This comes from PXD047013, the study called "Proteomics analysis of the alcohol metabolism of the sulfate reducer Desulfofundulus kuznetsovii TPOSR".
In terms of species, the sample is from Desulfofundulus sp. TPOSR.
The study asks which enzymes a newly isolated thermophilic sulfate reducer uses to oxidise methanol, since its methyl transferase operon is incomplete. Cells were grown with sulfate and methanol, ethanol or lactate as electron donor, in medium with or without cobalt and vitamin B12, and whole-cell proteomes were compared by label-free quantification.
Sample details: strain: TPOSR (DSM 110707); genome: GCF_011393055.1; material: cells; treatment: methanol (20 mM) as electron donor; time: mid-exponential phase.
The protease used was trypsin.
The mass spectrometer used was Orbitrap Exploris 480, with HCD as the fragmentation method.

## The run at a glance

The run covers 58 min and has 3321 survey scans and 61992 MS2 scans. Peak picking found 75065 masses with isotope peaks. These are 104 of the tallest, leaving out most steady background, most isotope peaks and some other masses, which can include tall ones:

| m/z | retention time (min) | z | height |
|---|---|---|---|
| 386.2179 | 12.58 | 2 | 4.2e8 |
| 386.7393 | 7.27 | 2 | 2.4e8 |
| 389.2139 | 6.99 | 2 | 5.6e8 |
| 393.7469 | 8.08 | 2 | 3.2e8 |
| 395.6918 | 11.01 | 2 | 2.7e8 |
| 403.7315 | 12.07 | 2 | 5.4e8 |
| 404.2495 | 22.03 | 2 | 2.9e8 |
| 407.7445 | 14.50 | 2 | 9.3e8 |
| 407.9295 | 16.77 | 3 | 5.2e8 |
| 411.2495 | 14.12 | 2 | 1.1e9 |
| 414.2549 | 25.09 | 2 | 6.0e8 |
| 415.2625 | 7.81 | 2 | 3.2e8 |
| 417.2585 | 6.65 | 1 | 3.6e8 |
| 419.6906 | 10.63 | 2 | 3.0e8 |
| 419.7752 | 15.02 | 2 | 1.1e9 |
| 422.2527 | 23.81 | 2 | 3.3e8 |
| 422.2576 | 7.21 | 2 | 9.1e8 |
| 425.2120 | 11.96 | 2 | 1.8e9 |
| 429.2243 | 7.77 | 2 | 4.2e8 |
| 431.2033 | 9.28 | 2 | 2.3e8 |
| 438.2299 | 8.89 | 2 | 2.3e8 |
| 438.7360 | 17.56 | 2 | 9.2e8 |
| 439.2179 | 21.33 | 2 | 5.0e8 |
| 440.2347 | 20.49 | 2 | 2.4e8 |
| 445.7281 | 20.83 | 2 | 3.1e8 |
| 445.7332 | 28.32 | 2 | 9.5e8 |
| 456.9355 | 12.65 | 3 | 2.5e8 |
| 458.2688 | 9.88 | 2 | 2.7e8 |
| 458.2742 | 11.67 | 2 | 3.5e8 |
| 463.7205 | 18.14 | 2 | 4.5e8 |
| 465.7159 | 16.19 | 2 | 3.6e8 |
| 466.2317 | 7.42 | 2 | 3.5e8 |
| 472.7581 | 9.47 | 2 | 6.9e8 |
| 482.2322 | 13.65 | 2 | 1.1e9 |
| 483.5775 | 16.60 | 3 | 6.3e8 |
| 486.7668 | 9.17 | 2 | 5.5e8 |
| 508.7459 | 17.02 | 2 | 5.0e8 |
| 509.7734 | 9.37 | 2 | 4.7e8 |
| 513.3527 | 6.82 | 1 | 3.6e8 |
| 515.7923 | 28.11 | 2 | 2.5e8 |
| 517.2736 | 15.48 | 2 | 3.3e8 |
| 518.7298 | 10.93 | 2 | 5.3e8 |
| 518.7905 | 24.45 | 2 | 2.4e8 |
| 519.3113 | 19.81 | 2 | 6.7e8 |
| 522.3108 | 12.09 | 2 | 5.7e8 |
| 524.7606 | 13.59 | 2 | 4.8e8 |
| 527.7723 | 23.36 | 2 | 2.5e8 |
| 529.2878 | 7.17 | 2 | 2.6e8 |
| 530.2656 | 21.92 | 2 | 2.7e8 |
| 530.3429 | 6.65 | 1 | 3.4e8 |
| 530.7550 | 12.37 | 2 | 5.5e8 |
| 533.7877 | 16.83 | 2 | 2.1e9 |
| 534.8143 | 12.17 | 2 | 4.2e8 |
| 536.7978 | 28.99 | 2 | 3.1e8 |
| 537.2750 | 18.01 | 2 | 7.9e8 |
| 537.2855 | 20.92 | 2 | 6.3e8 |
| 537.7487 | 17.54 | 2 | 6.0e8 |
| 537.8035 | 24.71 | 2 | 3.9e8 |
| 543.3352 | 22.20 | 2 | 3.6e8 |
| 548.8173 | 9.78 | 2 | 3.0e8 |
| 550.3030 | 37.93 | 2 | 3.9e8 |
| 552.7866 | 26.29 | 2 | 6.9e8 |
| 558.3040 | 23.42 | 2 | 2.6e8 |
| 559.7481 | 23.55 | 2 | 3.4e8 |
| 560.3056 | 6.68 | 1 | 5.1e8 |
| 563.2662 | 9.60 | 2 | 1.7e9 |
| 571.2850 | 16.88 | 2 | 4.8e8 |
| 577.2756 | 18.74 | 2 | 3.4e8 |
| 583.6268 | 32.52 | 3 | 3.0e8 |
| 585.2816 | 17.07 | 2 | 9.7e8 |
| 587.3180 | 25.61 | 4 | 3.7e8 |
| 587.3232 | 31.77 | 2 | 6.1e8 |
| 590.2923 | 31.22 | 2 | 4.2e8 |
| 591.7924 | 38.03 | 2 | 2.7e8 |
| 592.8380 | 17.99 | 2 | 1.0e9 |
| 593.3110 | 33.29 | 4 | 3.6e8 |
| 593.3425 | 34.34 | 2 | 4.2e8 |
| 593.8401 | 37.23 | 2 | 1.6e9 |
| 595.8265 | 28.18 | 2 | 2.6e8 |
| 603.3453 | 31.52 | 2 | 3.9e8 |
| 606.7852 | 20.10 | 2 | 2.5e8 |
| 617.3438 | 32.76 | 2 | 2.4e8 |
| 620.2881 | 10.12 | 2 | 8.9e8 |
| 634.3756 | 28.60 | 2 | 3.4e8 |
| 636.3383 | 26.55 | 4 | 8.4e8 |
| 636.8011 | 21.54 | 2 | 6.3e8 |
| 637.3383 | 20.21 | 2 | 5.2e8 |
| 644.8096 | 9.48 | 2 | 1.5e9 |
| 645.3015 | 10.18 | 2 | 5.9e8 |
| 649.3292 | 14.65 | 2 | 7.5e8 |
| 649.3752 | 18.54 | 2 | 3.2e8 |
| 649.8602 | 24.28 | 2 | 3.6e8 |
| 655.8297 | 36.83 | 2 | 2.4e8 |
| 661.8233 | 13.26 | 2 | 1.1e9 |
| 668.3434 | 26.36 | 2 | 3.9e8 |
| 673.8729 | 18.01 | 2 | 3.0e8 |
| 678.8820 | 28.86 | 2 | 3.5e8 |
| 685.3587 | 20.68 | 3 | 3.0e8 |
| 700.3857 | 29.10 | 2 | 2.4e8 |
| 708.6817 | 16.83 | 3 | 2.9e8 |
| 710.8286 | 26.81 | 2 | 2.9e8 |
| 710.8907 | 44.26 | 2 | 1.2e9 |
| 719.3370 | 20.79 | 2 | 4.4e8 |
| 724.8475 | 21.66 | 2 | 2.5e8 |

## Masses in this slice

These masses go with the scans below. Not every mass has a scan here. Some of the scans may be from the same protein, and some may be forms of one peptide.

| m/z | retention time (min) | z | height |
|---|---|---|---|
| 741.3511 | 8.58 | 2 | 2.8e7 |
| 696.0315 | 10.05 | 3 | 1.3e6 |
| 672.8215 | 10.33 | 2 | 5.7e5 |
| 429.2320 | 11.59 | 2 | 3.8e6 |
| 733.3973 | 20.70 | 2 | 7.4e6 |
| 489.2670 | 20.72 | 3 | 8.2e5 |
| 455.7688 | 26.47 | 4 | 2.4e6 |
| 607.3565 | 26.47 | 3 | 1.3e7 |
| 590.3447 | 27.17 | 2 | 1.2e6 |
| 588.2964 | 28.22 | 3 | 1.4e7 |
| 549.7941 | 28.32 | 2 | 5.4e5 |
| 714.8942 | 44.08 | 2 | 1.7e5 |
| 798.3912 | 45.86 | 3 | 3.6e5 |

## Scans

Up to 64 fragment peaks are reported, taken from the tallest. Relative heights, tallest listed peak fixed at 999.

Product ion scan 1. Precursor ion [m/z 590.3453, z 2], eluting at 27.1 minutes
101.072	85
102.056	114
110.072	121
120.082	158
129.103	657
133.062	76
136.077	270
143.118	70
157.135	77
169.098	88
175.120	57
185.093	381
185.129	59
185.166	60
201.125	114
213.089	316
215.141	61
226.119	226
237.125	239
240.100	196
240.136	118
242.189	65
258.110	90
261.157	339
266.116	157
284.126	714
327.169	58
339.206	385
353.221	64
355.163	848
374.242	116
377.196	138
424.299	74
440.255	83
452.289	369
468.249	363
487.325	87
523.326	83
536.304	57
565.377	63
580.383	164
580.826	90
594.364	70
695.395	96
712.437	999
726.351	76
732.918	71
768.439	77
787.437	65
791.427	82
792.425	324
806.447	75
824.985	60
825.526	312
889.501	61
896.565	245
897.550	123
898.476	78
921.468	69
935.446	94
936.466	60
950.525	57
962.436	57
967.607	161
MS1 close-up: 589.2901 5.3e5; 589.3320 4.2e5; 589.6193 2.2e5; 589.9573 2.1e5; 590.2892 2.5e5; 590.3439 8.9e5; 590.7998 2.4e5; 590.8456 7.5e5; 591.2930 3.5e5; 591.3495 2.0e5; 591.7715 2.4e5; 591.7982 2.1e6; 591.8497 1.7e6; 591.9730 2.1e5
Identified fragments: 133.06 [y1], 261.16 [y2], 374.24 [y3], 487.33 [y4], 712.44 [y6], 825.53 [y7], 896.57 [y8], 967.61 [y9], 213.09 [b2], 284.13 [b3], 355.16 [b4], 468.25 [b5], 806.45 [b8], 266.12 [b3-H2O], 185.09 [a2], 327.17 [a4], 440.26 [a5], 157.14 [int AL-CO], 169.10 [int PA], 185.13 [int AL], 226.12 [int PQ], 240.14 [int PAA], 242.19 [int IK], 339.21 [int LPQ], 353.22 [int PAAL], 452.29 [int LPQI], 580.38 [int PQIIK], 101.07 [immonium Q]
Matches: {"DPAALPQIIKN": 0.99}

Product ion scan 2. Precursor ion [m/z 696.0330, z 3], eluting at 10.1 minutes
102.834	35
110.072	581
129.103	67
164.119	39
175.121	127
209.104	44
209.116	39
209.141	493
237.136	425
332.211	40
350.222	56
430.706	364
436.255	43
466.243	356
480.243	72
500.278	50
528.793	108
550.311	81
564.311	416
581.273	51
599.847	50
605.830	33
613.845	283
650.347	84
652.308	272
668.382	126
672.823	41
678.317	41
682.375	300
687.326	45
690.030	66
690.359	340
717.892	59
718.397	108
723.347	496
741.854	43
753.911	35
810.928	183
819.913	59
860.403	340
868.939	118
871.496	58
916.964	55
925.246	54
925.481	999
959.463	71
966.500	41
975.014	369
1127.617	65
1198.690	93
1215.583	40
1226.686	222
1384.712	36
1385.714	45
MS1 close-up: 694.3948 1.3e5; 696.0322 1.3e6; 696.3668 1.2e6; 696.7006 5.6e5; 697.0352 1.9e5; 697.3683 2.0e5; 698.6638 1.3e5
Identified fragments: 175.12 [y1], 466.24 [y4], 581.27 [y5], 652.31 [y6], 723.35 [y7], 860.40 [y8], 430.71 [y8 2+], 480.24 [y9 2+], 1215.58 [y12], 672.82 [y13 2+], 868.94 [y16 2+], 925.48 [y17 2+], 975.01 [y18 2+], 650.35 [y18 3+], 237.14 [b2], 350.22 [b3], 871.50 [b7], 436.26 [b7 2+], 500.28 [b8 2+], 528.79 [b9 2+], 1127.62 [b10], 564.31 [b10 2+], 1226.69 [b11], 613.85 [b11 2+], 682.38 [b12 2+], 717.89 [b13 2+], 810.93 [b15 2+], 916.96 [y17-NH3 2+], 966.50 [y18-NH3 2+], 332.21 [b3-H2O], 209.14 [a2], 1198.69 [a11], 690.03 [parent-H2O 3+], 690.36 [parent-NH3 3+], 209.10 [int HA], 110.07 [immonium H]
Matches: {"HVLVRHEQGAVHAADGYAR": 0.99}

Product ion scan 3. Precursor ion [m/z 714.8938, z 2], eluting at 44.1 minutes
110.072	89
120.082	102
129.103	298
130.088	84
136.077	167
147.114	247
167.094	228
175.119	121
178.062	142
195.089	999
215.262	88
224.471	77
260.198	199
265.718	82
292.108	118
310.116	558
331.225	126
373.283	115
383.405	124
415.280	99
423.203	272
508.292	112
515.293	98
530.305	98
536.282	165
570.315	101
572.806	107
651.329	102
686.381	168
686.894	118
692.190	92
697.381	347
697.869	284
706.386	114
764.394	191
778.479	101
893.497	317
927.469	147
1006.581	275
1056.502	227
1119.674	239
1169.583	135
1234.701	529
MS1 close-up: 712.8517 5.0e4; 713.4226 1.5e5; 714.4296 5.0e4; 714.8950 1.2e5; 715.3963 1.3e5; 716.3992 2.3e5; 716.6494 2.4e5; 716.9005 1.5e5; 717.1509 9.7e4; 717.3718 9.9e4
Identified fragments: 147.11 [y1], 260.20 [y2], 373.28 [y3], 778.48 [y6], 893.50 [y7], 1006.58 [y8], 1119.67 [y9], 1234.70 [y10], 686.38 [y11 2+], 195.09 [b2], 310.12 [b3], 423.20 [b4], 536.28 [b5], 764.39 [b7], 927.47 [b8], 1056.50 [b9], 1169.58 [b10], 129.10 [y1-H2O], 130.09 [y1-NH3], 292.11 [b3-H2O], 167.09 [a2], 508.29 [a5], 706.39 [parent-NH3 2+], 110.07 [immonium H], 136.08 [immonium Y]
Matches: {"GHDLLDLYELLK": 0.99}

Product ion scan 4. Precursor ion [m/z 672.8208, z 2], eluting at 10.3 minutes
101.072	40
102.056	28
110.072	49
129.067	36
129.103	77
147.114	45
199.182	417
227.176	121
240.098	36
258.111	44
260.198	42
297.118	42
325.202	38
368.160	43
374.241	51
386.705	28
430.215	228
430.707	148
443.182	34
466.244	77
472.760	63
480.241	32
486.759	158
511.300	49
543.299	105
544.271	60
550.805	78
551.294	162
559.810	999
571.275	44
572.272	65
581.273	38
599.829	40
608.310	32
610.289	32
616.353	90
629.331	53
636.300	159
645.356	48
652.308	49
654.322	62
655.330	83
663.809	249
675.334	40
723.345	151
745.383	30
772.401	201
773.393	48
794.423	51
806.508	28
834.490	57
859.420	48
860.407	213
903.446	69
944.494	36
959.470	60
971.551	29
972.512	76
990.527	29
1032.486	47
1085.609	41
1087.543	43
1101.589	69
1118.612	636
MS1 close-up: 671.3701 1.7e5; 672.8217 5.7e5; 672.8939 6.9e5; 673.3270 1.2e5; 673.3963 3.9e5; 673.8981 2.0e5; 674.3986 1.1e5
Against scan 2, this peptide measures about 741.45 Da lighter. Shared peaks include that scan's y4, y5, y6, y7, y8, y8 2+ and y9 2+.
Identified fragments: 466.24 [y4], 581.27 [y5], 652.31 [y6], 723.35 [y7], 860.41 [y8], 430.71 [y8 2+], 959.47 [y9], 480.24 [y9 2+], 1087.54 [y11], 544.27 [y11 2+], 608.31 [y12 2+], 258.11 [b2], 240.10 [b2-H2O], 297.12 [b3-H2O], 368.16 [b4-H2O], 675.33 [b7-H2O], 102.06 [a1], 663.81 [parent-H2O 2+], 101.07 [immonium Q], 110.07 [immonium H]
Matches: {"EQGAVHAADGYAR": 0.99}

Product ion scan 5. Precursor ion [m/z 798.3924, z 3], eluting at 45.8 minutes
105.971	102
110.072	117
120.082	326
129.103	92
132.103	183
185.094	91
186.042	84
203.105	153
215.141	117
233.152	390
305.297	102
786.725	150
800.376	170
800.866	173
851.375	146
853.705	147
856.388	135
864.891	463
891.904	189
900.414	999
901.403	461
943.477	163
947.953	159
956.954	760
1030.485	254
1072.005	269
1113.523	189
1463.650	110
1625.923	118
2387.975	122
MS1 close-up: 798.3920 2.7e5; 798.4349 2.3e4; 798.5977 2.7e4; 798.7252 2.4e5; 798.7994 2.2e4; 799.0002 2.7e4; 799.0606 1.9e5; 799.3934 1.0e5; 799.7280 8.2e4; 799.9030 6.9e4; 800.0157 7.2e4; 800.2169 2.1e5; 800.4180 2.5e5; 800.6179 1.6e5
Identified fragments: 132.10 [y1], 233.15 [y2], 1113.52 [b10], 800.38 [b14 2+], 864.89 [b15 2+], 900.41 [b16 2+], 956.95 [b17 2+], 1030.49 [b18 2+], 856.39 [b15-NH3 2+], 891.90 [b16-NH3 2+], 947.95 [b17-H2O 2+], 1072.01 [b19-H2O 2+], 215.14 [a2], 185.09 [int TT-H2O], 203.11 [int TT], 110.07 [immonium H], 120.08 [immonium F]
Matches: {"ELGARDEQVDAFMHEALFTTL": 0.90}

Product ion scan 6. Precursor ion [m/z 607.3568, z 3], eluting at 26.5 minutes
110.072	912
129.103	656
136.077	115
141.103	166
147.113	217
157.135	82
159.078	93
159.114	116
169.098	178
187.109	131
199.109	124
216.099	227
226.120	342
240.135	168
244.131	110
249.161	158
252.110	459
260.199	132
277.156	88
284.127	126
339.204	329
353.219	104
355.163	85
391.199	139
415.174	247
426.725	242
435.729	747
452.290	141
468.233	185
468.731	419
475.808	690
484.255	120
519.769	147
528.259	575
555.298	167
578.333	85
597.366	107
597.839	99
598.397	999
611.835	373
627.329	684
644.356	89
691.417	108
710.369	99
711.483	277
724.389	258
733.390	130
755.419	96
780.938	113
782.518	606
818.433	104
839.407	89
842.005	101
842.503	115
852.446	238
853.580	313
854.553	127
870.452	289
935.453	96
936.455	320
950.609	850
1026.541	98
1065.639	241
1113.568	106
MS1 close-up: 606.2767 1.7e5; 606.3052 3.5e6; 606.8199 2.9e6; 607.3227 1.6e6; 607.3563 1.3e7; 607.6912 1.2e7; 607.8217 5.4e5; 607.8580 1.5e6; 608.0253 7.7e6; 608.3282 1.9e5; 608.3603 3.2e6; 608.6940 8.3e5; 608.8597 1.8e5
Identified fragments: 147.11 [y1], 260.20 [y2], 598.40 [y5], 711.48 [y6], 782.52 [y7], 950.61 [y9], 475.81 [y9 2+], 1065.64 [y10], 597.37 [y11 2+], 842.01 [y15 2+], 252.11 [b2], 415.17 [b3], 528.26 [b4], 627.33 [b5], 755.42 [b6], 870.45 [b7], 435.73 [b7 2+], 484.26 [b8 2+], 519.77 [b9 2+], 555.30 [b10 2+], 611.84 [b11 2+], 724.39 [b13 2+], 780.94 [b14 2+], 129.10 [y1-H2O], 852.45 [b7-H2O], 426.73 [b7-H2O 2+], 141.10 [int PA-CO], 169.10 [int PA], 226.12 [int PQ], 240.14 [int PAA], 244.13 [int KD], 249.16 [int YL-CO], 277.16 [int YL], 284.13 [int DPA], 339.20 [int LPQ], 353.22 [int PAAL], 355.16 [int DPAA], 391.20 [int NYL], 452.29 [int LPQI], 578.33 [int PAALPQ], 110.07 [immonium H], 136.08 [immonium Y], 842.50 [y15 2+ M+1]
Matches: {"HNYLVKDPAALPQIIK": 0.99}

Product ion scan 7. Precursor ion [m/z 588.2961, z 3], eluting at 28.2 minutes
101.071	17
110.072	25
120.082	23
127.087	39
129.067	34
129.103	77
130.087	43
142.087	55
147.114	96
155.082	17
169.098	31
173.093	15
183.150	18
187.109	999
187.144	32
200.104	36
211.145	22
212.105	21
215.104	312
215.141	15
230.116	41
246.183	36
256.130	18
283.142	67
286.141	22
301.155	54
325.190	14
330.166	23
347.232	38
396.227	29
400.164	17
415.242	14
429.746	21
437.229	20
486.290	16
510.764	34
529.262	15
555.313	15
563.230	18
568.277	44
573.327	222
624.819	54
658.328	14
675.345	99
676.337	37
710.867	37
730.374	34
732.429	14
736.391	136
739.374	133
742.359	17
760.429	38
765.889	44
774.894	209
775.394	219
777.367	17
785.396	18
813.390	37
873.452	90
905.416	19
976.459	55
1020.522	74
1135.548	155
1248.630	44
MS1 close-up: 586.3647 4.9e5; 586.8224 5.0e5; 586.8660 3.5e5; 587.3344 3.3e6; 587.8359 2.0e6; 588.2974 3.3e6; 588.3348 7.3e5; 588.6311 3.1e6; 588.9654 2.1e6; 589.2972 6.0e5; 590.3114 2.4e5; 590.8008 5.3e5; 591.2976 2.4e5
Identified fragments: 147.11 [y1], 246.18 [y2], 347.23 [y3], 573.33 [y5], 736.39 [y6], 873.45 [y7], 437.23 [y7 2+], 1020.52 [y8], 510.76 [y8 2+], 1135.55 [y9], 568.28 [y9 2+], 1248.63 [y10], 624.82 [y10 2+], 675.35 [y11 2+], 710.87 [y12 2+], 739.37 [y13 2+], 774.89 [y14 2+], 215.10 [b2], 286.14 [b3], 129.10 [y1-H2O], 130.09 [y1-NH3], 555.31 [y5-H2O], 730.37 [y13-H2O 2+], 765.89 [y14-H2O 2+], 187.11 [a2], 101.07 [int AG-CO], 129.07 [int AG], 155.08 [int AT-H2O], 173.09 [int AT], 187.14 [int TI-CO], 200.10 [int AGA], 212.11 [int GAT-H2O], 215.14 [int TI], 230.12 [int GAT], 301.16 [int AGAT], 330.17 [int TID], 400.16 [int DFH], 563.23 [int DFHY], 110.07 [immonium H], 120.08 [immonium F], 775.39 [y14 2+ M+1]
Matches: {"DVAGATIDFHYPETVK": 0.99}

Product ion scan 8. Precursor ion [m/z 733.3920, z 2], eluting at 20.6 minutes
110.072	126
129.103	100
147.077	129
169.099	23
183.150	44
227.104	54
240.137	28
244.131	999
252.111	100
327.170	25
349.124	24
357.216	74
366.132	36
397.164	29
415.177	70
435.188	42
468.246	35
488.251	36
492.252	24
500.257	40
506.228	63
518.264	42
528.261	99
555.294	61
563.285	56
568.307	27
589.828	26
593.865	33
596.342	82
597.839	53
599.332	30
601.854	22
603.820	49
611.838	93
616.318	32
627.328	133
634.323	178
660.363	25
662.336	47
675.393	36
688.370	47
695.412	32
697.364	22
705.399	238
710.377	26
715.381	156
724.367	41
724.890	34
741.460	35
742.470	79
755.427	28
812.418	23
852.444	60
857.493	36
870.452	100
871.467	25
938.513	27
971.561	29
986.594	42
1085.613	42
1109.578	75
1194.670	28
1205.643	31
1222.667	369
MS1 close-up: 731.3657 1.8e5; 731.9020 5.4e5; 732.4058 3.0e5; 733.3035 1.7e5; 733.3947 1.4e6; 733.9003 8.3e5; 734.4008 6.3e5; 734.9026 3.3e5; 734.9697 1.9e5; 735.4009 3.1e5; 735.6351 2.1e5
Against scan 6, this peptide measures about 354.28 Da lighter. Recurring here: scan 6's b2, b3, b4, b5, b6, b7, b10 2+ and b11 2+. Shifted by that mass: scan 6's y9 to 596.34 (y6 here).
Identified fragments: 147.08 [y1], 244.13 [y2], 357.22 [y3], 596.34 [y6], 252.11 [b2], 415.18 [b3], 528.26 [b4], 627.33 [b5], 755.43 [b6], 870.45 [b7], 1109.58 [b10], 555.29 [b10 2+], 1222.67 [b11], 611.84 [b11 2+], 660.36 [b12 2+], 227.10 [y2-NH3], 599.33 [y11-NH3 2+], 397.16 [b3-H2O], 852.44 [b7-H2O], 1205.64 [b11-NH3], 1194.67 [a11], 724.89 [parent-NH3 2+], 169.10 [int PA], 240.14 [int PAA], 110.07 [immonium H]
Matches: {"HNYLVKDPAALPQ": 0.90}

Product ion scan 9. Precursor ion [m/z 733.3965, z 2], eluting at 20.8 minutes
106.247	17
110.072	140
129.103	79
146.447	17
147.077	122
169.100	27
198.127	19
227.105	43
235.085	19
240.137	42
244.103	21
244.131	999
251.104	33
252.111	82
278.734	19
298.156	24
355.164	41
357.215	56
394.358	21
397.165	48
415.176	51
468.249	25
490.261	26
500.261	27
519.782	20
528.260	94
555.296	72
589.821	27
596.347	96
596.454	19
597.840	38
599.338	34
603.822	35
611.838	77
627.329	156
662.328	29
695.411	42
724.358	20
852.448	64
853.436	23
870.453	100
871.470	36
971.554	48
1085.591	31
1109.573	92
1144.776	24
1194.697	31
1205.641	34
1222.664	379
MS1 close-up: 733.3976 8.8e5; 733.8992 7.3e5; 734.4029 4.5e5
The same precursor as scan 8 and at about the same time. The peaks in common include scan 8's b10, b10 2+, b11, b11 2+, y1, y2, y3 and y6.
Identified fragments: 147.08 [y1], 244.13 [y2], 357.22 [y3], 596.35 [y6], 252.11 [b2], 415.18 [b3], 528.26 [b4], 627.33 [b5], 870.45 [b7], 519.78 [b9 2+], 1109.57 [b10], 555.30 [b10 2+], 1222.66 [b11], 611.84 [b11 2+], 227.11 [y2-NH3], 599.34 [y11-NH3 2+], 235.09 [b2-NH3], 397.17 [b3-H2O], 852.45 [b7-H2O], 853.44 [b7-NH3], 1205.64 [b11-NH3], 169.10 [int PA], 240.14 [int PAA], 355.16 [int DPAA], 110.07 [immonium H]
Matches: {"HNYLVKDPAALPQ": 0.99}

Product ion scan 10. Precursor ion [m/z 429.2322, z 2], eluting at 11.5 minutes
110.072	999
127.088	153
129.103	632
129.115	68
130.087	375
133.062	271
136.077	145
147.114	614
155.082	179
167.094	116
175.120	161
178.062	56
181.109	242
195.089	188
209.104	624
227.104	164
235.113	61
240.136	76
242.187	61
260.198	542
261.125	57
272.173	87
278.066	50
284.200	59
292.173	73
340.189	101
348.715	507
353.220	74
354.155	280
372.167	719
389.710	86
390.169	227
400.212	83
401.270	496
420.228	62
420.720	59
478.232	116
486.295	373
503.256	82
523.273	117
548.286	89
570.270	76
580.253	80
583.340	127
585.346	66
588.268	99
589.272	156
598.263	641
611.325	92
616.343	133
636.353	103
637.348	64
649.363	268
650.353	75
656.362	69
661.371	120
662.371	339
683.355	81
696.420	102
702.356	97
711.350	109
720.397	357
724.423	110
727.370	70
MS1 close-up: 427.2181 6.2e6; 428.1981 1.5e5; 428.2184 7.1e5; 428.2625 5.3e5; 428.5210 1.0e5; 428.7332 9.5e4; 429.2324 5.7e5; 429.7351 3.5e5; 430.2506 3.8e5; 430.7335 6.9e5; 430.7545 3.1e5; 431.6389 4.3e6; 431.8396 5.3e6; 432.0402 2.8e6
Identified fragments: 147.11 [y1], 260.20 [y2], 486.30 [y4], 649.36 [y5], 720.40 [y6], 209.10 [b2], 372.17 [b3], 235.11 [b4 2+], 598.26 [b5], 711.35 [b6], 129.10 [y1-H2O], 130.09 [y1-NH3], 242.19 [y2-H2O], 354.16 [b3-H2O], 580.25 [b5-H2O], 181.11 [a2], 570.27 [a5], 683.36 [a6], 420.23 [parent-H2O 2+], 420.72 [parent-NH3 2+], 227.10 [int PE], 261.13 [int YP], 340.19 [int PEL], 390.17 [int YPE], 503.26 [int YPEL], 110.07 [immonium H], 136.08 [immonium Y]
Matches: {"HAYPELK": 0.99}

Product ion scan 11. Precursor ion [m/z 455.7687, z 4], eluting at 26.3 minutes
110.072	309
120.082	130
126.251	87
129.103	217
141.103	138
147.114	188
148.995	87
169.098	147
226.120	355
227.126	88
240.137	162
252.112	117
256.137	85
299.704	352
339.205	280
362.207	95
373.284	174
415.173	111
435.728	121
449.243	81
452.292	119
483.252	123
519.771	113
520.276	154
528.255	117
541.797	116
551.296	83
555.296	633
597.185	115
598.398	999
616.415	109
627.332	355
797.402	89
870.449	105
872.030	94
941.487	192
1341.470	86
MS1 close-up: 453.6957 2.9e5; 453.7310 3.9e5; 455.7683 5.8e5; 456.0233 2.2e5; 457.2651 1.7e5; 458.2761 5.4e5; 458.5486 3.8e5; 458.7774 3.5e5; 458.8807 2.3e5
Same neutral mass as scan 6, in a different charge state and at about the same time. The peaks in common include scan 6's b4, b5, b7, b7 2+, b9 2+, b10 2+, y1 and y5.
Identified fragments: 147.11 [y1], 373.28 [y3], 598.40 [y5], 299.70 [y5 2+], 252.11 [b2], 415.17 [b3], 528.26 [b4], 627.33 [b5], 870.45 [b7], 435.73 [b7 2+], 519.77 [b9 2+], 555.30 [b10 2+], 483.25 [b13 3+], 129.10 [y1-H2O], 141.10 [int PA-CO], 169.10 [int PA], 226.12 [int PQ], 240.14 [int PAA], 339.21 [int LPQ], 452.29 [int LPQI], 110.07 [immonium H]
Matches: {"HNYLVKDPAALPQIIK": 0.99}

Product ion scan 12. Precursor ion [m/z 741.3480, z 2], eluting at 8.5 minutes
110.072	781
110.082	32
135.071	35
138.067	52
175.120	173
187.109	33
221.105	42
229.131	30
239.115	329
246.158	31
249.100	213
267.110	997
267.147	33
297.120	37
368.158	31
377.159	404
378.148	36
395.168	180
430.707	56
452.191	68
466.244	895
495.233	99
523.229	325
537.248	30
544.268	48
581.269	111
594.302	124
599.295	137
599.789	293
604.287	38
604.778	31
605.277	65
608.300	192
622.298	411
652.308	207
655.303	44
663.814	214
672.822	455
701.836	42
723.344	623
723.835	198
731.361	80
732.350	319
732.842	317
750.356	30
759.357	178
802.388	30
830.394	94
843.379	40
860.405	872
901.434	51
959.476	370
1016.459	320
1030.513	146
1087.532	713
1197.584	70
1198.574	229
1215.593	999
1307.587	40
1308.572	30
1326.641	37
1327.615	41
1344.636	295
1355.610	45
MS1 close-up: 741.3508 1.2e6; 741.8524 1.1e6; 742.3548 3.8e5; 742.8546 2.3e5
Against scan 4, the neutral mass is about 137.05 Da heavier. Shared peaks include scan 4's y6, y7, y8, y8 2+, y9, y11, y11 2+ and y12 2+. Moved by the same mass: scan 4's b2 to 395.17 (b3 here).
Identified fragments: 175.12 [y1], 246.16 [y2], 466.24 [y4], 581.27 [y5], 652.31 [y6], 723.34 [y7], 860.41 [y8], 430.71 [y8 2+], 959.48 [y9], 1030.51 [y10], 1087.53 [y11], 544.27 [y11 2+], 1215.59 [y12], 608.30 [y12 2+], 1344.64 [y13], 672.82 [y13 2+], 267.11 [b2], 395.17 [b3], 452.19 [b4], 523.23 [b5], 622.30 [b6], 759.36 [b7], 830.39 [b8], 901.43 [b9], 1016.46 [b10], 537.25 [b11 2+], 1307.59 [b13], 229.13 [y2-NH3], 843.38 [y8-NH3], 1197.58 [y12-H2O], 1198.57 [y12-NH3], 599.30 [y12-H2O 2+], 599.79 [y12-NH3 2+], 1327.62 [y13-NH3], 663.81 [y13-H2O 2+], 249.10 [b2-H2O], 377.16 [b3-H2O], 604.29 [b6-H2O], 605.28 [b6-NH3], 239.12 [a2], 495.23 [a5], 594.30 [a6], 731.36 [a7], 732.35 [parent-H2O 2+], 732.84 [parent-NH3 2+], 110.07 [immonium H]
Matches: {"HEQGAVHAADGYAR": 0.90}

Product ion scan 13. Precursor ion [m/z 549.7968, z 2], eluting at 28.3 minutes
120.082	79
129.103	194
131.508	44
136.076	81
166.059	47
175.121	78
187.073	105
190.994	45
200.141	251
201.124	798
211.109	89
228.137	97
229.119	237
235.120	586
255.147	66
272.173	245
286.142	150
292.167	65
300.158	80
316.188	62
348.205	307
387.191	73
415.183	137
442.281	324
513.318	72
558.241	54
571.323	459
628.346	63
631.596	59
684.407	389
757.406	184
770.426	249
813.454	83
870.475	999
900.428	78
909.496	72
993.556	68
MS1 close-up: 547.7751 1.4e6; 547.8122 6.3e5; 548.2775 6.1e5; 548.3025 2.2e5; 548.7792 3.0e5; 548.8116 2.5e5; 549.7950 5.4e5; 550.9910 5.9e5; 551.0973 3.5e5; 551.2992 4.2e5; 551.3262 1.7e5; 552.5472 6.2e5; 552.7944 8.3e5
Identified fragments: 175.12 [y1], 272.17 [y2], 442.28 [y4], 571.32 [y5], 684.41 [y6], 813.45 [y7], 870.48 [y8], 229.12 [b2], 286.14 [b3], 415.18 [b4], 255.15 [y2-NH3], 211.11 [b2-H2O], 201.12 [a2], 387.19 [a4], 187.07 [int GE], 300.16 [int LGE]
Matches: {"DLGEIEGIPR": 0.99}

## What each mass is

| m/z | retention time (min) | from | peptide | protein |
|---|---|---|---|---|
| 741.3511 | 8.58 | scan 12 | HEQGAVHAADGYAR | Acetolactate synthase (A0A1M6E5D1) |
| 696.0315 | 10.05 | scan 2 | HVLVRHEQGAVHAADGYAR | Acetolactate synthase (A0A1M6E5D1) |
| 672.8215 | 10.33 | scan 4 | EQGAVHAADGYAR | Acetolactate synthase (A0A1M6E5D1) |
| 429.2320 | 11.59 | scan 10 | HAYPELK | hcp |
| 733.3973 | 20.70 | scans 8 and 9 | HNYLVKDPAALPQ | Acetolactate synthase (A0A1M6E5D1) |
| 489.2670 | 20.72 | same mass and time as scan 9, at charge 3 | HNYLVKDPAALPQ | Acetolactate synthase (A0A1M6E5D1) |
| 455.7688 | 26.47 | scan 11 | HNYLVKDPAALPQIIK | Acetolactate synthase (A0A1M6E5D1) |
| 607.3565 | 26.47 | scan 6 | HNYLVKDPAALPQIIK | Acetolactate synthase (A0A1M6E5D1) |
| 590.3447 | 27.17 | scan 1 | DPAALPQIIKN | Acetolactate synthase (A0A1M6E5D1) |
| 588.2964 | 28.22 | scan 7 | DVAGATIDFHYPETVK | Acetolactate synthase (A0A1M6E5D1) |
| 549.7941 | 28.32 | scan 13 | DLGEIEGIPR | hcp |
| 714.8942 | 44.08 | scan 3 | GHDLLDLYELLK | hcp |
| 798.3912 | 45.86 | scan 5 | ELGARDEQVDAFMHEALFTTL | hcp |

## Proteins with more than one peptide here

- Scans 1, 2, 4, 6, 7, 8, 9, 11 and 12: 7 peptides of Acetolactate synthase (SAMN02745219_01101, A0A1M6E5D1, Desulfofundulus thermosubterraneus). These scans cover residues 43-61, 126-142 and 162-177 of its 554 residues.
- Scans 3, 5, 10 and 13: 4 peptides of Hydroxylamine reductase (hcp, A0A1M6IQ41, Desulfofundulus thermosubterraneus). These scans cover residues 50-70, 128-139, 158-164 and 320-329 of its 428 residues.